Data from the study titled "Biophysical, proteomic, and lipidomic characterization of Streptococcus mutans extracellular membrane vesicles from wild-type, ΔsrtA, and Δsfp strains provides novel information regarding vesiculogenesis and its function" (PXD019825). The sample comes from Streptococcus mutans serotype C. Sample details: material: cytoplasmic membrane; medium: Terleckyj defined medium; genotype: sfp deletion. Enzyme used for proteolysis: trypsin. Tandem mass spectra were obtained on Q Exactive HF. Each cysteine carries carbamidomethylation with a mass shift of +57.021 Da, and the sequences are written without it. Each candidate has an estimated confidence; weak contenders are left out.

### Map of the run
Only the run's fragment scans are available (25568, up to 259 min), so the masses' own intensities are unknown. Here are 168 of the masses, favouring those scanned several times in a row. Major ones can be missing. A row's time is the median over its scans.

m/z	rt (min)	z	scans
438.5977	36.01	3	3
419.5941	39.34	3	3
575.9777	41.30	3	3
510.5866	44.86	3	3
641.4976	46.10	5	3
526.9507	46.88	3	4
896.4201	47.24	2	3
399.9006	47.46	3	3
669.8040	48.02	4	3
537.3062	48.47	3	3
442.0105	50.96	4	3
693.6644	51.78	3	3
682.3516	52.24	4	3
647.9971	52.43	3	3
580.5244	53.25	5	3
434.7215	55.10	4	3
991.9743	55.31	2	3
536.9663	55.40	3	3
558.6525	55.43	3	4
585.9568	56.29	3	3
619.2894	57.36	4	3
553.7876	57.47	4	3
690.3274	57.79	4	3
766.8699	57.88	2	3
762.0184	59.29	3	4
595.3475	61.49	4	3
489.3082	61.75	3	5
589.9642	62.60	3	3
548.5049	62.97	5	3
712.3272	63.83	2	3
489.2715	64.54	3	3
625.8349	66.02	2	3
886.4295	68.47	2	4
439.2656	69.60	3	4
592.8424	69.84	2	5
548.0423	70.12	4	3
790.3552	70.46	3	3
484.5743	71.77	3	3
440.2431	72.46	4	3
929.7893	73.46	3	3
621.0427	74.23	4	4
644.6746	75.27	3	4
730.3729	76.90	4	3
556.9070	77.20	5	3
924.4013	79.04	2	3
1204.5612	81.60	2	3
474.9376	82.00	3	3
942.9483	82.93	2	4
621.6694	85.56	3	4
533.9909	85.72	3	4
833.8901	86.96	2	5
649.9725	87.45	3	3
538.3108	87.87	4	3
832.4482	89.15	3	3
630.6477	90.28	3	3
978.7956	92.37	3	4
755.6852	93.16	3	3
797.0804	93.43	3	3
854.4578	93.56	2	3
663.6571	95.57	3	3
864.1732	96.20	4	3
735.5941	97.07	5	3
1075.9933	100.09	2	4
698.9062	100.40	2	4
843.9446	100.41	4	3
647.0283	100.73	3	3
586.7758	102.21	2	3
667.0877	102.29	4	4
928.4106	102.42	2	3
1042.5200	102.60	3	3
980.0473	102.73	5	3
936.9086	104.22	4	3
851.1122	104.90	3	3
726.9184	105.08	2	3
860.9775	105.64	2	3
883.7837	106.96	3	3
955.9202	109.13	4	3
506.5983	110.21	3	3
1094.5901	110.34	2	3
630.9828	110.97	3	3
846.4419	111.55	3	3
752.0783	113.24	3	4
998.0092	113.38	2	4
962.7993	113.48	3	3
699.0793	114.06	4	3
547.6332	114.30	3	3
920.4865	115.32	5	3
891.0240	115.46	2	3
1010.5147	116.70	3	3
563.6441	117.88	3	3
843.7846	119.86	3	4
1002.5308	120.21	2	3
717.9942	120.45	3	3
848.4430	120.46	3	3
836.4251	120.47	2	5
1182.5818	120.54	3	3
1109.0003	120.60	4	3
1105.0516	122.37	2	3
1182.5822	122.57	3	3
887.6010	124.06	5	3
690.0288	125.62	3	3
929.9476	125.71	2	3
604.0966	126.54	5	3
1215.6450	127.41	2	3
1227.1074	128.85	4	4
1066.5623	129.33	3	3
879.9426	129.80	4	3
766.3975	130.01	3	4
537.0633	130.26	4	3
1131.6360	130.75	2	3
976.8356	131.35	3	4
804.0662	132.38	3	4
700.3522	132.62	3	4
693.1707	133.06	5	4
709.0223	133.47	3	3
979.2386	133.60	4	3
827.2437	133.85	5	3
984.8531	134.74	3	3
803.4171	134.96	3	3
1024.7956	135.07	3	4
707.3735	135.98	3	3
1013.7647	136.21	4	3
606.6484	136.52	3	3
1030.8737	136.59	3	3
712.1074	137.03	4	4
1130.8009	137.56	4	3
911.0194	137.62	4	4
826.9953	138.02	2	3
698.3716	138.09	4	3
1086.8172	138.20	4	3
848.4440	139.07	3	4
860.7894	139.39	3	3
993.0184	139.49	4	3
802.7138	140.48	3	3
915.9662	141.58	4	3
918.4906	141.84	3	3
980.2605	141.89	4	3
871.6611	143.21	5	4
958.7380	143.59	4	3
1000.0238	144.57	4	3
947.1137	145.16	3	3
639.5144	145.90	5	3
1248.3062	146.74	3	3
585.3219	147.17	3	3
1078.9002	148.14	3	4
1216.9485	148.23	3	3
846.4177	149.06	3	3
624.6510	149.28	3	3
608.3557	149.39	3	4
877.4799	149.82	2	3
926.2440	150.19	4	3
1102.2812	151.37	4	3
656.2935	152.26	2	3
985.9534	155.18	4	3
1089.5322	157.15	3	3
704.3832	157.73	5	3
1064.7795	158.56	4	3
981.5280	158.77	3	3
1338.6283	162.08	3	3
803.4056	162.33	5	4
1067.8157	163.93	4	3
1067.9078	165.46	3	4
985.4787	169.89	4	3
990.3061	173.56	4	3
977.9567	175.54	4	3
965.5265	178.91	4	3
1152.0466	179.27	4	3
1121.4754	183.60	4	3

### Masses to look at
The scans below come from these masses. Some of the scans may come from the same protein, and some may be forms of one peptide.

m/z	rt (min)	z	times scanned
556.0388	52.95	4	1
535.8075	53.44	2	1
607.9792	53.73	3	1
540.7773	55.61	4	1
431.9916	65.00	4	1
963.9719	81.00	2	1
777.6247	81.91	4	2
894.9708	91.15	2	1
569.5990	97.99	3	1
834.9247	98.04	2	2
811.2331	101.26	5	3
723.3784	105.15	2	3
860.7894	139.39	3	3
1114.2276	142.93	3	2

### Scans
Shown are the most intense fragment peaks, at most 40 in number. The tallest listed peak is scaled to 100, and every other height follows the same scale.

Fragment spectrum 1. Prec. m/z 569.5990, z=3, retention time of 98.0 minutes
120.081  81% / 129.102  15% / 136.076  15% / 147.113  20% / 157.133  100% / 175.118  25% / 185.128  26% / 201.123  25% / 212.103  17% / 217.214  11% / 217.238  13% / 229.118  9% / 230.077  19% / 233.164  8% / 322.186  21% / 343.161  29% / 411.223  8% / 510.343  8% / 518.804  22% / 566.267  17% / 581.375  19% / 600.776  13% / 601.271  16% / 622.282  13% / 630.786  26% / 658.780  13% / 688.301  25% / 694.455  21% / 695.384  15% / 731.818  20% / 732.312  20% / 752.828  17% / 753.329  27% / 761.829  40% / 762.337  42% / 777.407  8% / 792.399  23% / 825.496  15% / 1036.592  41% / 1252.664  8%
Candidate peptides:
1. ALFDEANVNPIYFR with a calcium ion in place of two protons (+37.947 Da) (unlocalised) (40%)
2. anything else (60%)
Ions assigned:
120.081  81% [imm. F] / 129.102  15% [unassigned] / 136.076  15% [imm. Y] / 147.113  20% [unassigned] / 157.133  100% [a_2] / 175.118  25% [y_1] / 185.128  26% [b_2] / 201.123  25% [unassigned] / 212.103  17% [internal NP] / 217.214  11% [unassigned] / 217.238  13% [unassigned] / 229.118  9% [unassigned] / 230.077  19% [unassigned] / 233.164  8% [unassigned] / 322.186  21% [y_2] / 343.161  29% [unassigned] / 411.223  8% [unassigned] / 510.343  8% [unassigned] / 518.804  22% [unassigned] / 566.267  17% [unassigned] / 581.375  19% [unassigned] / 600.776  13% [unassigned] / 601.271  16% [unassigned] / 622.282  13% [unassigned] / 630.786  26% [y_10²⁺] / 658.780  13% [unassigned] / 688.301  25% [y_11²⁺] / 694.455  21% [unassigned] / 695.384  15% [y_5] / 731.818  20% [unassigned] / 732.312  20% [unassigned] / 752.828  17% [y_12-H2O²⁺] / 753.329  27% [y_12-NH3²⁺] / 761.829  40% [y_12²⁺] / 762.337  42% [y_12²⁺ 13C] / 777.407  8% [unassigned] / 792.399  23% [y_6-NH3] / 825.496  15% [unassigned] / 1036.592  41% [unassigned] / 1252.664  8% [unassigned]

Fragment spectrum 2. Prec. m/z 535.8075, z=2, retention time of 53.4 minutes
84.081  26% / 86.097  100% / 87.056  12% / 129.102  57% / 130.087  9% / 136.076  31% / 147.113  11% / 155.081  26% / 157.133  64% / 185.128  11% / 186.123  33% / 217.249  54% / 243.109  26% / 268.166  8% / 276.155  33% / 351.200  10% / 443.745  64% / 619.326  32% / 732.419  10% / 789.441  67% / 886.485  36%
Candidate peptides:
1. ALPGLTIEEK (99%)
Ions assigned:
84.081  26% [imm. K-NH3] / 86.097  100% [imm. L/I] / 87.056  12% [unassigned] / 129.102  57% [y_1-H2O] / 130.087  9% [y_1-NH3] / 136.076  31% [unassigned] / 147.113  11% [y_1] / 155.081  26% [internal PG] / 157.133  64% [a_2] / 185.128  11% [b_2] / 186.123  33% [unassigned] / 217.249  54% [unassigned] / 243.109  26% [unassigned] / 268.166  8% [internal LPG] / 276.155  33% [y_2] / 351.200  10% [unassigned] / 443.745  64% [y_8²⁺] / 619.326  32% [y_5] / 732.419  10% [y_6] / 789.441  67% [y_7] / 886.485  36% [y_8]

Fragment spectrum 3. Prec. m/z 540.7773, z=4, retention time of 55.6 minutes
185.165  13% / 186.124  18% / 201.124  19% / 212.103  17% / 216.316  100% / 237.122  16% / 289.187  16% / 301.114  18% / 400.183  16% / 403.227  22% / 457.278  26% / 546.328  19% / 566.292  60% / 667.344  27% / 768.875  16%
Candidate peptides:
1. VDGKDLSKYVAPGYTYNAAK (60%)
2. anything else (40%)
Ions assigned:
185.165  13% [unassigned] / 186.124  18% [unassigned] / 201.124  19% [y_2-NH3] / 212.103  17% [unassigned] / 216.316  100% [unassigned] / 237.122  16% [unassigned] / 289.187  16% [y_3] / 301.114  18% [unassigned] / 400.183  16% [unassigned] / 403.227  22% [y_4] / 457.278  26% [unassigned] / 546.328  19% [unassigned] / 566.292  60% [y_5] / 667.344  27% [y_6] / 768.875  16% [unassigned]

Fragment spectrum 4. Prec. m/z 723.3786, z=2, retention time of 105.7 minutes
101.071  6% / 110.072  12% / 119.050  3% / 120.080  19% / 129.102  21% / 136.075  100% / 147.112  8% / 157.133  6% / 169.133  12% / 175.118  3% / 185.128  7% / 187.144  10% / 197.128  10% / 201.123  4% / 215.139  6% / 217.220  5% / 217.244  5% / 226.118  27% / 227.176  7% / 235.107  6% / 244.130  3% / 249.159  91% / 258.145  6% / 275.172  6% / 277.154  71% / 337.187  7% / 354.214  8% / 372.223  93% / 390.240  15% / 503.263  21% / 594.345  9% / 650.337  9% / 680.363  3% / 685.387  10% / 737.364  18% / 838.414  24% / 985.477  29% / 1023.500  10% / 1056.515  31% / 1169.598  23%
Candidate peptides:
1. YLLAFTSFMPQK (99%)
Ions assigned:
101.071  6% [imm. Q] / 110.072  12% [unassigned] / 119.050  3% [unassigned] / 120.080  19% [imm. F] / 129.102  21% [y_1-H2O] / 136.075  100% [imm. Y] / 147.112  8% [y_1] / 157.133  6% [internal LA-CO] / 169.133  12% [unassigned] / 175.118  3% [unassigned] / 185.128  7% [internal LA] / 187.144  10% [unassigned] / 197.128  10% [unassigned] / 201.123  4% [unassigned] / 215.139  6% [unassigned] / 217.220  5% [unassigned] / 217.244  5% [unassigned] / 226.118  27% [internal PQ] / 227.176  7% [internal LL] / 235.107  6% [internal SF] / 244.130  3% [unassigned] / 249.159  91% [a_2] / 258.145  6% [y_2-NH3] / 275.172  6% [y_2] / 277.154  71% [b_2] / 337.187  7% [unassigned] / 354.214  8% [y_3-H2O] / 372.223  93% [y_3] / 390.240  15% [b_3] / 503.263  21% [y_4] / 594.345  9% [unassigned] / 650.337  9% [y_5] / 680.363  3% [unassigned] / 685.387  10% [unassigned] / 737.364  18% [y_6] / 838.414  24% [y_7] / 985.477  29% [y_8] / 1023.500  10% [unassigned] / 1056.515  31% [y_9] / 1169.598  23% [y_10]

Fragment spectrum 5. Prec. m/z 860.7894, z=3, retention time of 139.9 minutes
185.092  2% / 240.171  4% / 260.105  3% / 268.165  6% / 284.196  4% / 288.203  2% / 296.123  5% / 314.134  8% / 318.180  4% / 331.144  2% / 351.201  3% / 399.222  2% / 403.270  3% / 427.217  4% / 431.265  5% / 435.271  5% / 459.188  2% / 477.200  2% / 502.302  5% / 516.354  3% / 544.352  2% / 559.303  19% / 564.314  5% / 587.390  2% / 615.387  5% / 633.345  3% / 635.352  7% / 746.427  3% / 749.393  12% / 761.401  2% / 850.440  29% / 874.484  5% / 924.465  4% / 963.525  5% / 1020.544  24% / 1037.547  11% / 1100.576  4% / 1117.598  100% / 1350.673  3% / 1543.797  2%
Candidate peptides:
1. LGLFLAMQYPSEIPGITNAEFIR (99%)
Ions assigned:
185.092  2% [internal PS] / 240.171  4% [unassigned] / 260.105  3% [internal MQ] / 268.165  6% [internal IPG] / 284.196  4% [b_3] / 288.203  2% [y_2] / 296.123  5% [internal PSE-H2O] / 314.134  8% [internal PSE] / 318.180  4% [y_5²⁺] / 331.144  2% [internal AMQ] / 351.201  3% [unassigned] / 399.222  2% [unassigned] / 403.270  3% [a_4] / 427.217  4% [internal PSEI] / 431.265  5% [b_4] / 435.271  5% [y_3] / 459.188  2% [unassigned] / 477.200  2% [internal YPSE] / 502.302  5% [unassigned] / 516.354  3% [a_5] / 544.352  2% [b_5] / 559.303  19% [y_10²⁺] / 564.314  5% [y_4] / 587.390  2% [a_6] / 615.387  5% [b_6] / 633.345  3% [unassigned] / 635.352  7% [y_5] / 746.427  3% [b_7] / 749.393  12% [y_6] / 761.401  2% [unassigned] / 850.440  29% [y_7] / 874.484  5% [b_8] / 924.465  4% [unassigned] / 963.525  5% [y_8] / 1020.544  24% [y_9] / 1037.547  11% [b_9] / 1100.576  4% [y_10-NH3] / 1117.598  100% [y_10] / 1350.673  3% [b_12] / 1543.797  2% [y_14]

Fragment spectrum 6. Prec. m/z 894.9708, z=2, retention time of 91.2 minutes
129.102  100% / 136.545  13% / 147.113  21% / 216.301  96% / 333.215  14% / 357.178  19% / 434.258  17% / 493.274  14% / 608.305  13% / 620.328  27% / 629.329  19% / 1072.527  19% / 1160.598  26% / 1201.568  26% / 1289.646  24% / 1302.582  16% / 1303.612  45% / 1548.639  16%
Candidate peptides:
1. (pyro)-QLFKEGLQEIGETSVK (90%)
Ions assigned:
129.102  100% [y_1-H2O] / 136.545  13% [unassigned] / 147.113  21% [y_1] / 216.301  96% [unassigned] / 333.215  14% [y_3] / 357.178  19% [unassigned] / 434.258  17% [y_4] / 493.274  14% [unassigned] / 608.305  13% [unassigned] / 620.328  27% [y_6] / 629.329  19% [b_5] / 1072.527  19% [unassigned] / 1160.598  26% [y_11] / 1201.568  26% [unassigned] / 1289.646  24% [y_12] / 1302.582  16% [unassigned] / 1303.612  45% [unassigned] / 1548.639  16% [unassigned]

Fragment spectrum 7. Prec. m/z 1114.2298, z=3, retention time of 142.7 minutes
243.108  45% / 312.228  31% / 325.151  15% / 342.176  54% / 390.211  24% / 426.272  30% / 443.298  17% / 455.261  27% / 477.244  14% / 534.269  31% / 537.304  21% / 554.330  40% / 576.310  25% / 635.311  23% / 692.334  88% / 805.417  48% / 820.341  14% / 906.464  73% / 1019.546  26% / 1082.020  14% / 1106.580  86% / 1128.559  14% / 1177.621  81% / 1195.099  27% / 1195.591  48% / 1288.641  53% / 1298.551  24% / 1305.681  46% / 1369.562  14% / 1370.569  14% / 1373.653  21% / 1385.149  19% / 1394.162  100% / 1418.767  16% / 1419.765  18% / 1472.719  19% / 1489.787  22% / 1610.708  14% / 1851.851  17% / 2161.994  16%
Candidate peptides: unknown

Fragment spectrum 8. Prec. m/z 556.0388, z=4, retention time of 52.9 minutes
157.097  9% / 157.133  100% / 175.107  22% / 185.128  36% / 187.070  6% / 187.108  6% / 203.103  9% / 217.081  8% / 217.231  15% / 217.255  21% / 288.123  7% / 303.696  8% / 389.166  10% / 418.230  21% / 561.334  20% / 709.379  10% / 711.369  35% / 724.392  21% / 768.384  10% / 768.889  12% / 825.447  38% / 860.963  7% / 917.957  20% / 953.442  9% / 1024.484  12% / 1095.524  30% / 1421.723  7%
Candidate peptides:
1. AITTDALNPTKAAEDYKAAEK (90%)
Ions assigned:
157.097  9% [unassigned] / 157.133  100% [a_2] / 175.107  22% [internal TT-CO] / 185.128  36% [b_2] / 187.070  6% [internal DA] / 187.108  6% [unassigned] / 203.103  9% [internal TT] / 217.081  8% [internal TD] / 217.231  15% [unassigned] / 217.255  21% [unassigned] / 288.123  7% [unassigned] / 303.696  8% [unassigned] / 389.166  10% [internal TTDA] / 418.230  21% [y_4] / 561.334  20% [unassigned] / 709.379  10% [y_6] / 711.369  35% [y_13²⁺] / 724.392  21% [unassigned] / 768.384  10% [y_14²⁺] / 768.889  12% [y_14²⁺ 13C] / 825.447  38% [unassigned] / 860.963  7% [unassigned] / 917.957  20% [y_17²⁺] / 953.442  9% [y_8] / 1024.484  12% [y_9] / 1095.524  30% [y_10] / 1421.723  7% [y_13]

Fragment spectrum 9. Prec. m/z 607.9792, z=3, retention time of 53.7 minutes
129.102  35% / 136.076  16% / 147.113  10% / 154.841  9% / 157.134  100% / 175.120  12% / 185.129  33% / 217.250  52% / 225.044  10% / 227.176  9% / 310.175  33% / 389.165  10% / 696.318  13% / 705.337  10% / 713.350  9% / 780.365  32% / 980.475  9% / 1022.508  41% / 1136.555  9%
Relative to scan 8, this peptide measures about 399.21 Da lighter. Shared peaks include scan 8's b_2. Moved by the same mass: that scan's y_6 to 310.175 (y_2 here), y_10 to 696.318 (y_6 here), y_13 to 1022.508 (y_9 here).
Candidate peptides:
1. AITTDALNPTKAAEDYK (90%)
Ions assigned:
129.102  35% [y_1-H2O] / 136.076  16% [imm. Y] / 147.113  10% [y_1] / 154.841  9% [unassigned] / 157.134  100% [a_2] / 175.120  12% [unassigned] / 185.129  33% [b_2] / 217.250  52% [unassigned] / 225.044  10% [unassigned] / 227.176  9% [unassigned] / 310.175  33% [y_2] / 389.165  10% [internal TTDA] / 696.318  13% [y_6] / 705.337  10% [unassigned] / 713.350  9% [unassigned] / 780.365  32% [unassigned] / 980.475  9% [unassigned] / 1022.508  41% [y_9] / 1136.555  9% [y_10]

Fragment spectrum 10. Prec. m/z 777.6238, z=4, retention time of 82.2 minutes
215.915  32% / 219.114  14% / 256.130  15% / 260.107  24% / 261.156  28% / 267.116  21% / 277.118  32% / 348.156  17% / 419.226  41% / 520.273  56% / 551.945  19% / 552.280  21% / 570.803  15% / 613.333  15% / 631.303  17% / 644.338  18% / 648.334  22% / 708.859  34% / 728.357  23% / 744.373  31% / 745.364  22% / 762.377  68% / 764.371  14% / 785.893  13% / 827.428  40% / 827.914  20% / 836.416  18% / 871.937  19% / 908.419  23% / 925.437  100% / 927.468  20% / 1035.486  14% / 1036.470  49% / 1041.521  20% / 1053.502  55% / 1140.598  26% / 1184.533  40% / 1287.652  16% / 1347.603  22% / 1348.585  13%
Candidate peptides:
1. ANKGNKDVVDVFEATTAYMQYNQTGTNK (99%)
Ions assigned:
215.915  32% [unassigned] / 219.114  14% [unassigned] / 256.130  15% [unassigned] / 260.107  24% [internal MQ] / 261.156  28% [y_2] / 267.116  21% [unassigned] / 277.118  32% [internal FE] / 348.156  17% [internal FEA] / 419.226  41% [y_4] / 520.273  56% [y_5] / 551.945  19% [unassigned] / 552.280  21% [unassigned] / 570.803  15% [b_11²⁺] / 613.333  15% [b_6] / 631.303  17% [y_6-NH3] / 644.338  18% [b_12²⁺] / 648.334  22% [y_6] / 708.859  34% [b_13²⁺] / 728.357  23% [b_7] / 744.373  31% [b_14²⁺] / 745.364  22% [unassigned] / 762.377  68% [y_7] / 764.371  14% [unassigned] / 785.893  13% [b_15-H2O²⁺] / 827.428  40% [b_8] / 827.914  20% [unassigned] / 836.416  18% [b_16-H2O²⁺] / 871.937  19% [b_17-H2O²⁺] / 908.419  23% [y_8-NH3] / 925.437  100% [y_8] / 927.468  20% [unassigned] / 1035.486  14% [y_9-H2O] / 1036.470  49% [y_9-NH3] / 1041.521  20% [b_10] / 1053.502  55% [y_9] / 1140.598  26% [b_11] / 1184.533  40% [y_10] / 1287.652  16% [b_12] / 1347.603  22% [y_11] / 1348.585  13% [unassigned]

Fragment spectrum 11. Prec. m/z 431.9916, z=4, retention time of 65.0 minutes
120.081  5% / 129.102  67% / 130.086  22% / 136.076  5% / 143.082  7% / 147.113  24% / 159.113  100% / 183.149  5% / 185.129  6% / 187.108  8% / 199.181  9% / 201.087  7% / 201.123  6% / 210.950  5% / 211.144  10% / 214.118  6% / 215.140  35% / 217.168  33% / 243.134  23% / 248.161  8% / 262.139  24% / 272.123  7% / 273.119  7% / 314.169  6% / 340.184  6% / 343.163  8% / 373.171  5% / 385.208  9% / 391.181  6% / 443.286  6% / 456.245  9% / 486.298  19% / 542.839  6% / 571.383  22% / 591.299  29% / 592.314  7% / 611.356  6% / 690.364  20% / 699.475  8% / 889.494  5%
Candidate peptides:
1. SVLEIKDLHVSIEDK (99%)
Ions assigned:
120.081  5% [unassigned] / 129.102  67% [y_1-H2O] / 130.086  22% [y_1-NH3] / 136.076  5% [unassigned] / 143.082  7% [unassigned] / 147.113  24% [y_1] / 159.113  100% [a_2] / 183.149  5% [unassigned] / 185.129  6% [unassigned] / 187.108  8% [b_2] / 199.181  9% [unassigned] / 201.087  7% [unassigned] / 201.123  6% [internal SI] / 210.950  5% [unassigned] / 211.144  10% [unassigned] / 214.118  6% [unassigned] / 215.140  35% [internal LE-CO] / 217.168  33% [unassigned] / 243.134  23% [internal LE] / 248.161  8% [unassigned] / 262.139  24% [y_2] / 272.123  7% [unassigned] / 273.119  7% [unassigned] / 314.169  6% [y_8³⁺] / 340.184  6% [unassigned] / 343.163  8% [unassigned] / 373.171  5% [y_3-H2O] / 385.208  9% [unassigned] / 391.181  6% [y_3] / 443.286  6% [unassigned] / 456.245  9% [unassigned] / 486.298  19% [unassigned] / 542.839  6% [unassigned] / 571.383  22% [unassigned] / 591.299  29% [y_5] / 592.314  7% [y_10²⁺] / 611.356  6% [b_11²⁺] / 690.364  20% [y_6] / 699.475  8% [unassigned] / 889.494  5% [unassigned]
Another precursor seems to contribute: AAAELALISGQKPLITK/4 at m/z 431.76, with 143.082 b_2, 214.118 b_3, 248.161 y_2, 343.163 b_4, 456.245 b_5, 571.383 y_5, 699.475 y_6

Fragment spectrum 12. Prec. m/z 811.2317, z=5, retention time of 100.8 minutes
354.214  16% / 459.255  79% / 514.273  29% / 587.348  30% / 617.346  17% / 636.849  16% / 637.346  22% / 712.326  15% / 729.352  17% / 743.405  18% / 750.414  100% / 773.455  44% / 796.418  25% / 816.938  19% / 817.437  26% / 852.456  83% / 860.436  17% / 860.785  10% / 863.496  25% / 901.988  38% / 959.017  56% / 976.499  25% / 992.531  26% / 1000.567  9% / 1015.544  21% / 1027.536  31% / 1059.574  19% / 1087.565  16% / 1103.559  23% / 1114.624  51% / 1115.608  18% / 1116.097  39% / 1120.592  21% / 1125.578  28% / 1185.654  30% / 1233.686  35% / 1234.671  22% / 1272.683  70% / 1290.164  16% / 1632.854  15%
Candidate peptides: unknown

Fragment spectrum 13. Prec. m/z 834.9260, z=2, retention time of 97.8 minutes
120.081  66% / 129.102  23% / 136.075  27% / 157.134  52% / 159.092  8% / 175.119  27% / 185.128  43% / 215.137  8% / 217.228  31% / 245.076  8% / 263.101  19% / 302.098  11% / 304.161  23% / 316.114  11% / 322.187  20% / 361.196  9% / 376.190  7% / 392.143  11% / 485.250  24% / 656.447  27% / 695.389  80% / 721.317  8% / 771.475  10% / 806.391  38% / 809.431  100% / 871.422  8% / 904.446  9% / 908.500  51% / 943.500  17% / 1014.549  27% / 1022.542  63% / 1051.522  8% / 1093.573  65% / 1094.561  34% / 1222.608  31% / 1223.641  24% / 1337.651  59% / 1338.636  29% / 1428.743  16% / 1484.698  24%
Candidate peptides:
1. ALFDEANVNPIYFR (99%)
Ions assigned:
120.081  66% [imm. F] / 129.102  23% [unassigned] / 136.075  27% [imm. Y] / 157.134  52% [a_2] / 159.092  8% [unassigned] / 175.119  27% [y_1] / 185.128  43% [b_2] / 215.137  8% [unassigned] / 217.228  31% [unassigned] / 245.076  8% [internal DE] / 263.101  19% [internal FD] / 302.098  11% [unassigned] / 304.161  23% [unassigned] / 316.114  11% [internal DEA] / 322.187  20% [y_2] / 361.196  9% [unassigned] / 376.190  7% [unassigned] / 392.143  11% [internal FDE] / 485.250  24% [y_3] / 656.447  27% [unassigned] / 695.389  80% [y_5] / 721.317  8% [unassigned] / 771.475  10% [unassigned] / 806.391  38% [unassigned] / 809.431  100% [y_6] / 871.422  8% [unassigned] / 904.446  9% [unassigned] / 908.500  51% [y_7] / 943.500  17% [unassigned] / 1014.549  27% [unassigned] / 1022.542  63% [y_8] / 1051.522  8% [unassigned] / 1093.573  65% [y_9] / 1094.561  34% [unassigned] / 1222.608  31% [y_10] / 1223.641  24% [unassigned] / 1337.651  59% [y_11] / 1338.636  29% [unassigned] / 1428.743  16% [unassigned] / 1484.698  24% [y_12]

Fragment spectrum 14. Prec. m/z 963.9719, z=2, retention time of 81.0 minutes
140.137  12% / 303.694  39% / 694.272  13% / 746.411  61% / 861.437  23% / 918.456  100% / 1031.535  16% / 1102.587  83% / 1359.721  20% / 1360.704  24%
Candidate peptides:
1. STDTYSGIAIGN(deam)SGSNLLR (90%)
Ions assigned:
140.137  12% [unassigned] / 303.694  39% [unassigned] / 694.272  13% [b_7-H2O] / 746.411  61% [y_7] / 861.437  23% [y_8] / 918.456  100% [y_9] / 1031.535  16% [y_10] / 1102.587  83% [y_11] / 1359.721  20% [y_14] / 1360.704  24% [unassigned]

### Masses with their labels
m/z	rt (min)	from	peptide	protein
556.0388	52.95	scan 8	AITTDALNPTKAAEDYKAAEK	oppA
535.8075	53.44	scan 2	ALPGLTIEEK	oppA
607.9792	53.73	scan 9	AITTDALNPTKAAEDYK	oppA
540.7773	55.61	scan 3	VDGKDLSKYVAPGYTYNAAK (uncertain)	oppA, if the peptide is right
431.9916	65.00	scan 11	SVLEIKDLHVSIEDK	sufC
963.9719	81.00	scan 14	STDTYSGIAIGN(deam)SGSNLLR	oppA
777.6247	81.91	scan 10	ANKGNKDVVDVFEATTAYMQYNQTGTNK	oppA
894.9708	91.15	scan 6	(pyro)-QLFKEGLQEIGETSVK	oppA
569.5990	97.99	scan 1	ALFDEANVNPIYFR and a calcium ion in place of two protons (+37.947 Da), position not fixed by the fragments (only a guess)	oppA, if the peptide is right
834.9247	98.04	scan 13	ALFDEANVNPIYFR	oppA
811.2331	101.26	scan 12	unknown	-
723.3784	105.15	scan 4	YLLAFTSFMPQK	oppA
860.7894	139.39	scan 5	LGLFLAMQYPSEIPGITNAEFIR	sufC
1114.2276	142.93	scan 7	unknown	-

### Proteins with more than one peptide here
- Scans 2, 4, 6, 8, 9, 10, 13 and 14: 8 peptides of Oligopeptide ABC transporter, substrate-binding protein OppA (oppA, Q8DW25). These scans cover residues 56-74, 183-194, 283-310, 375-390, 416-425 and 485-519 of its 549 residues. Scans 1 and 3 may belong here too.
- Scans 5 and 11: 2 peptides of Fe-S cluster assembly ATPase SufC (sufC, A0AAX1K0V3). These scans cover residues 2-16 and 80-102 of its 256 residues.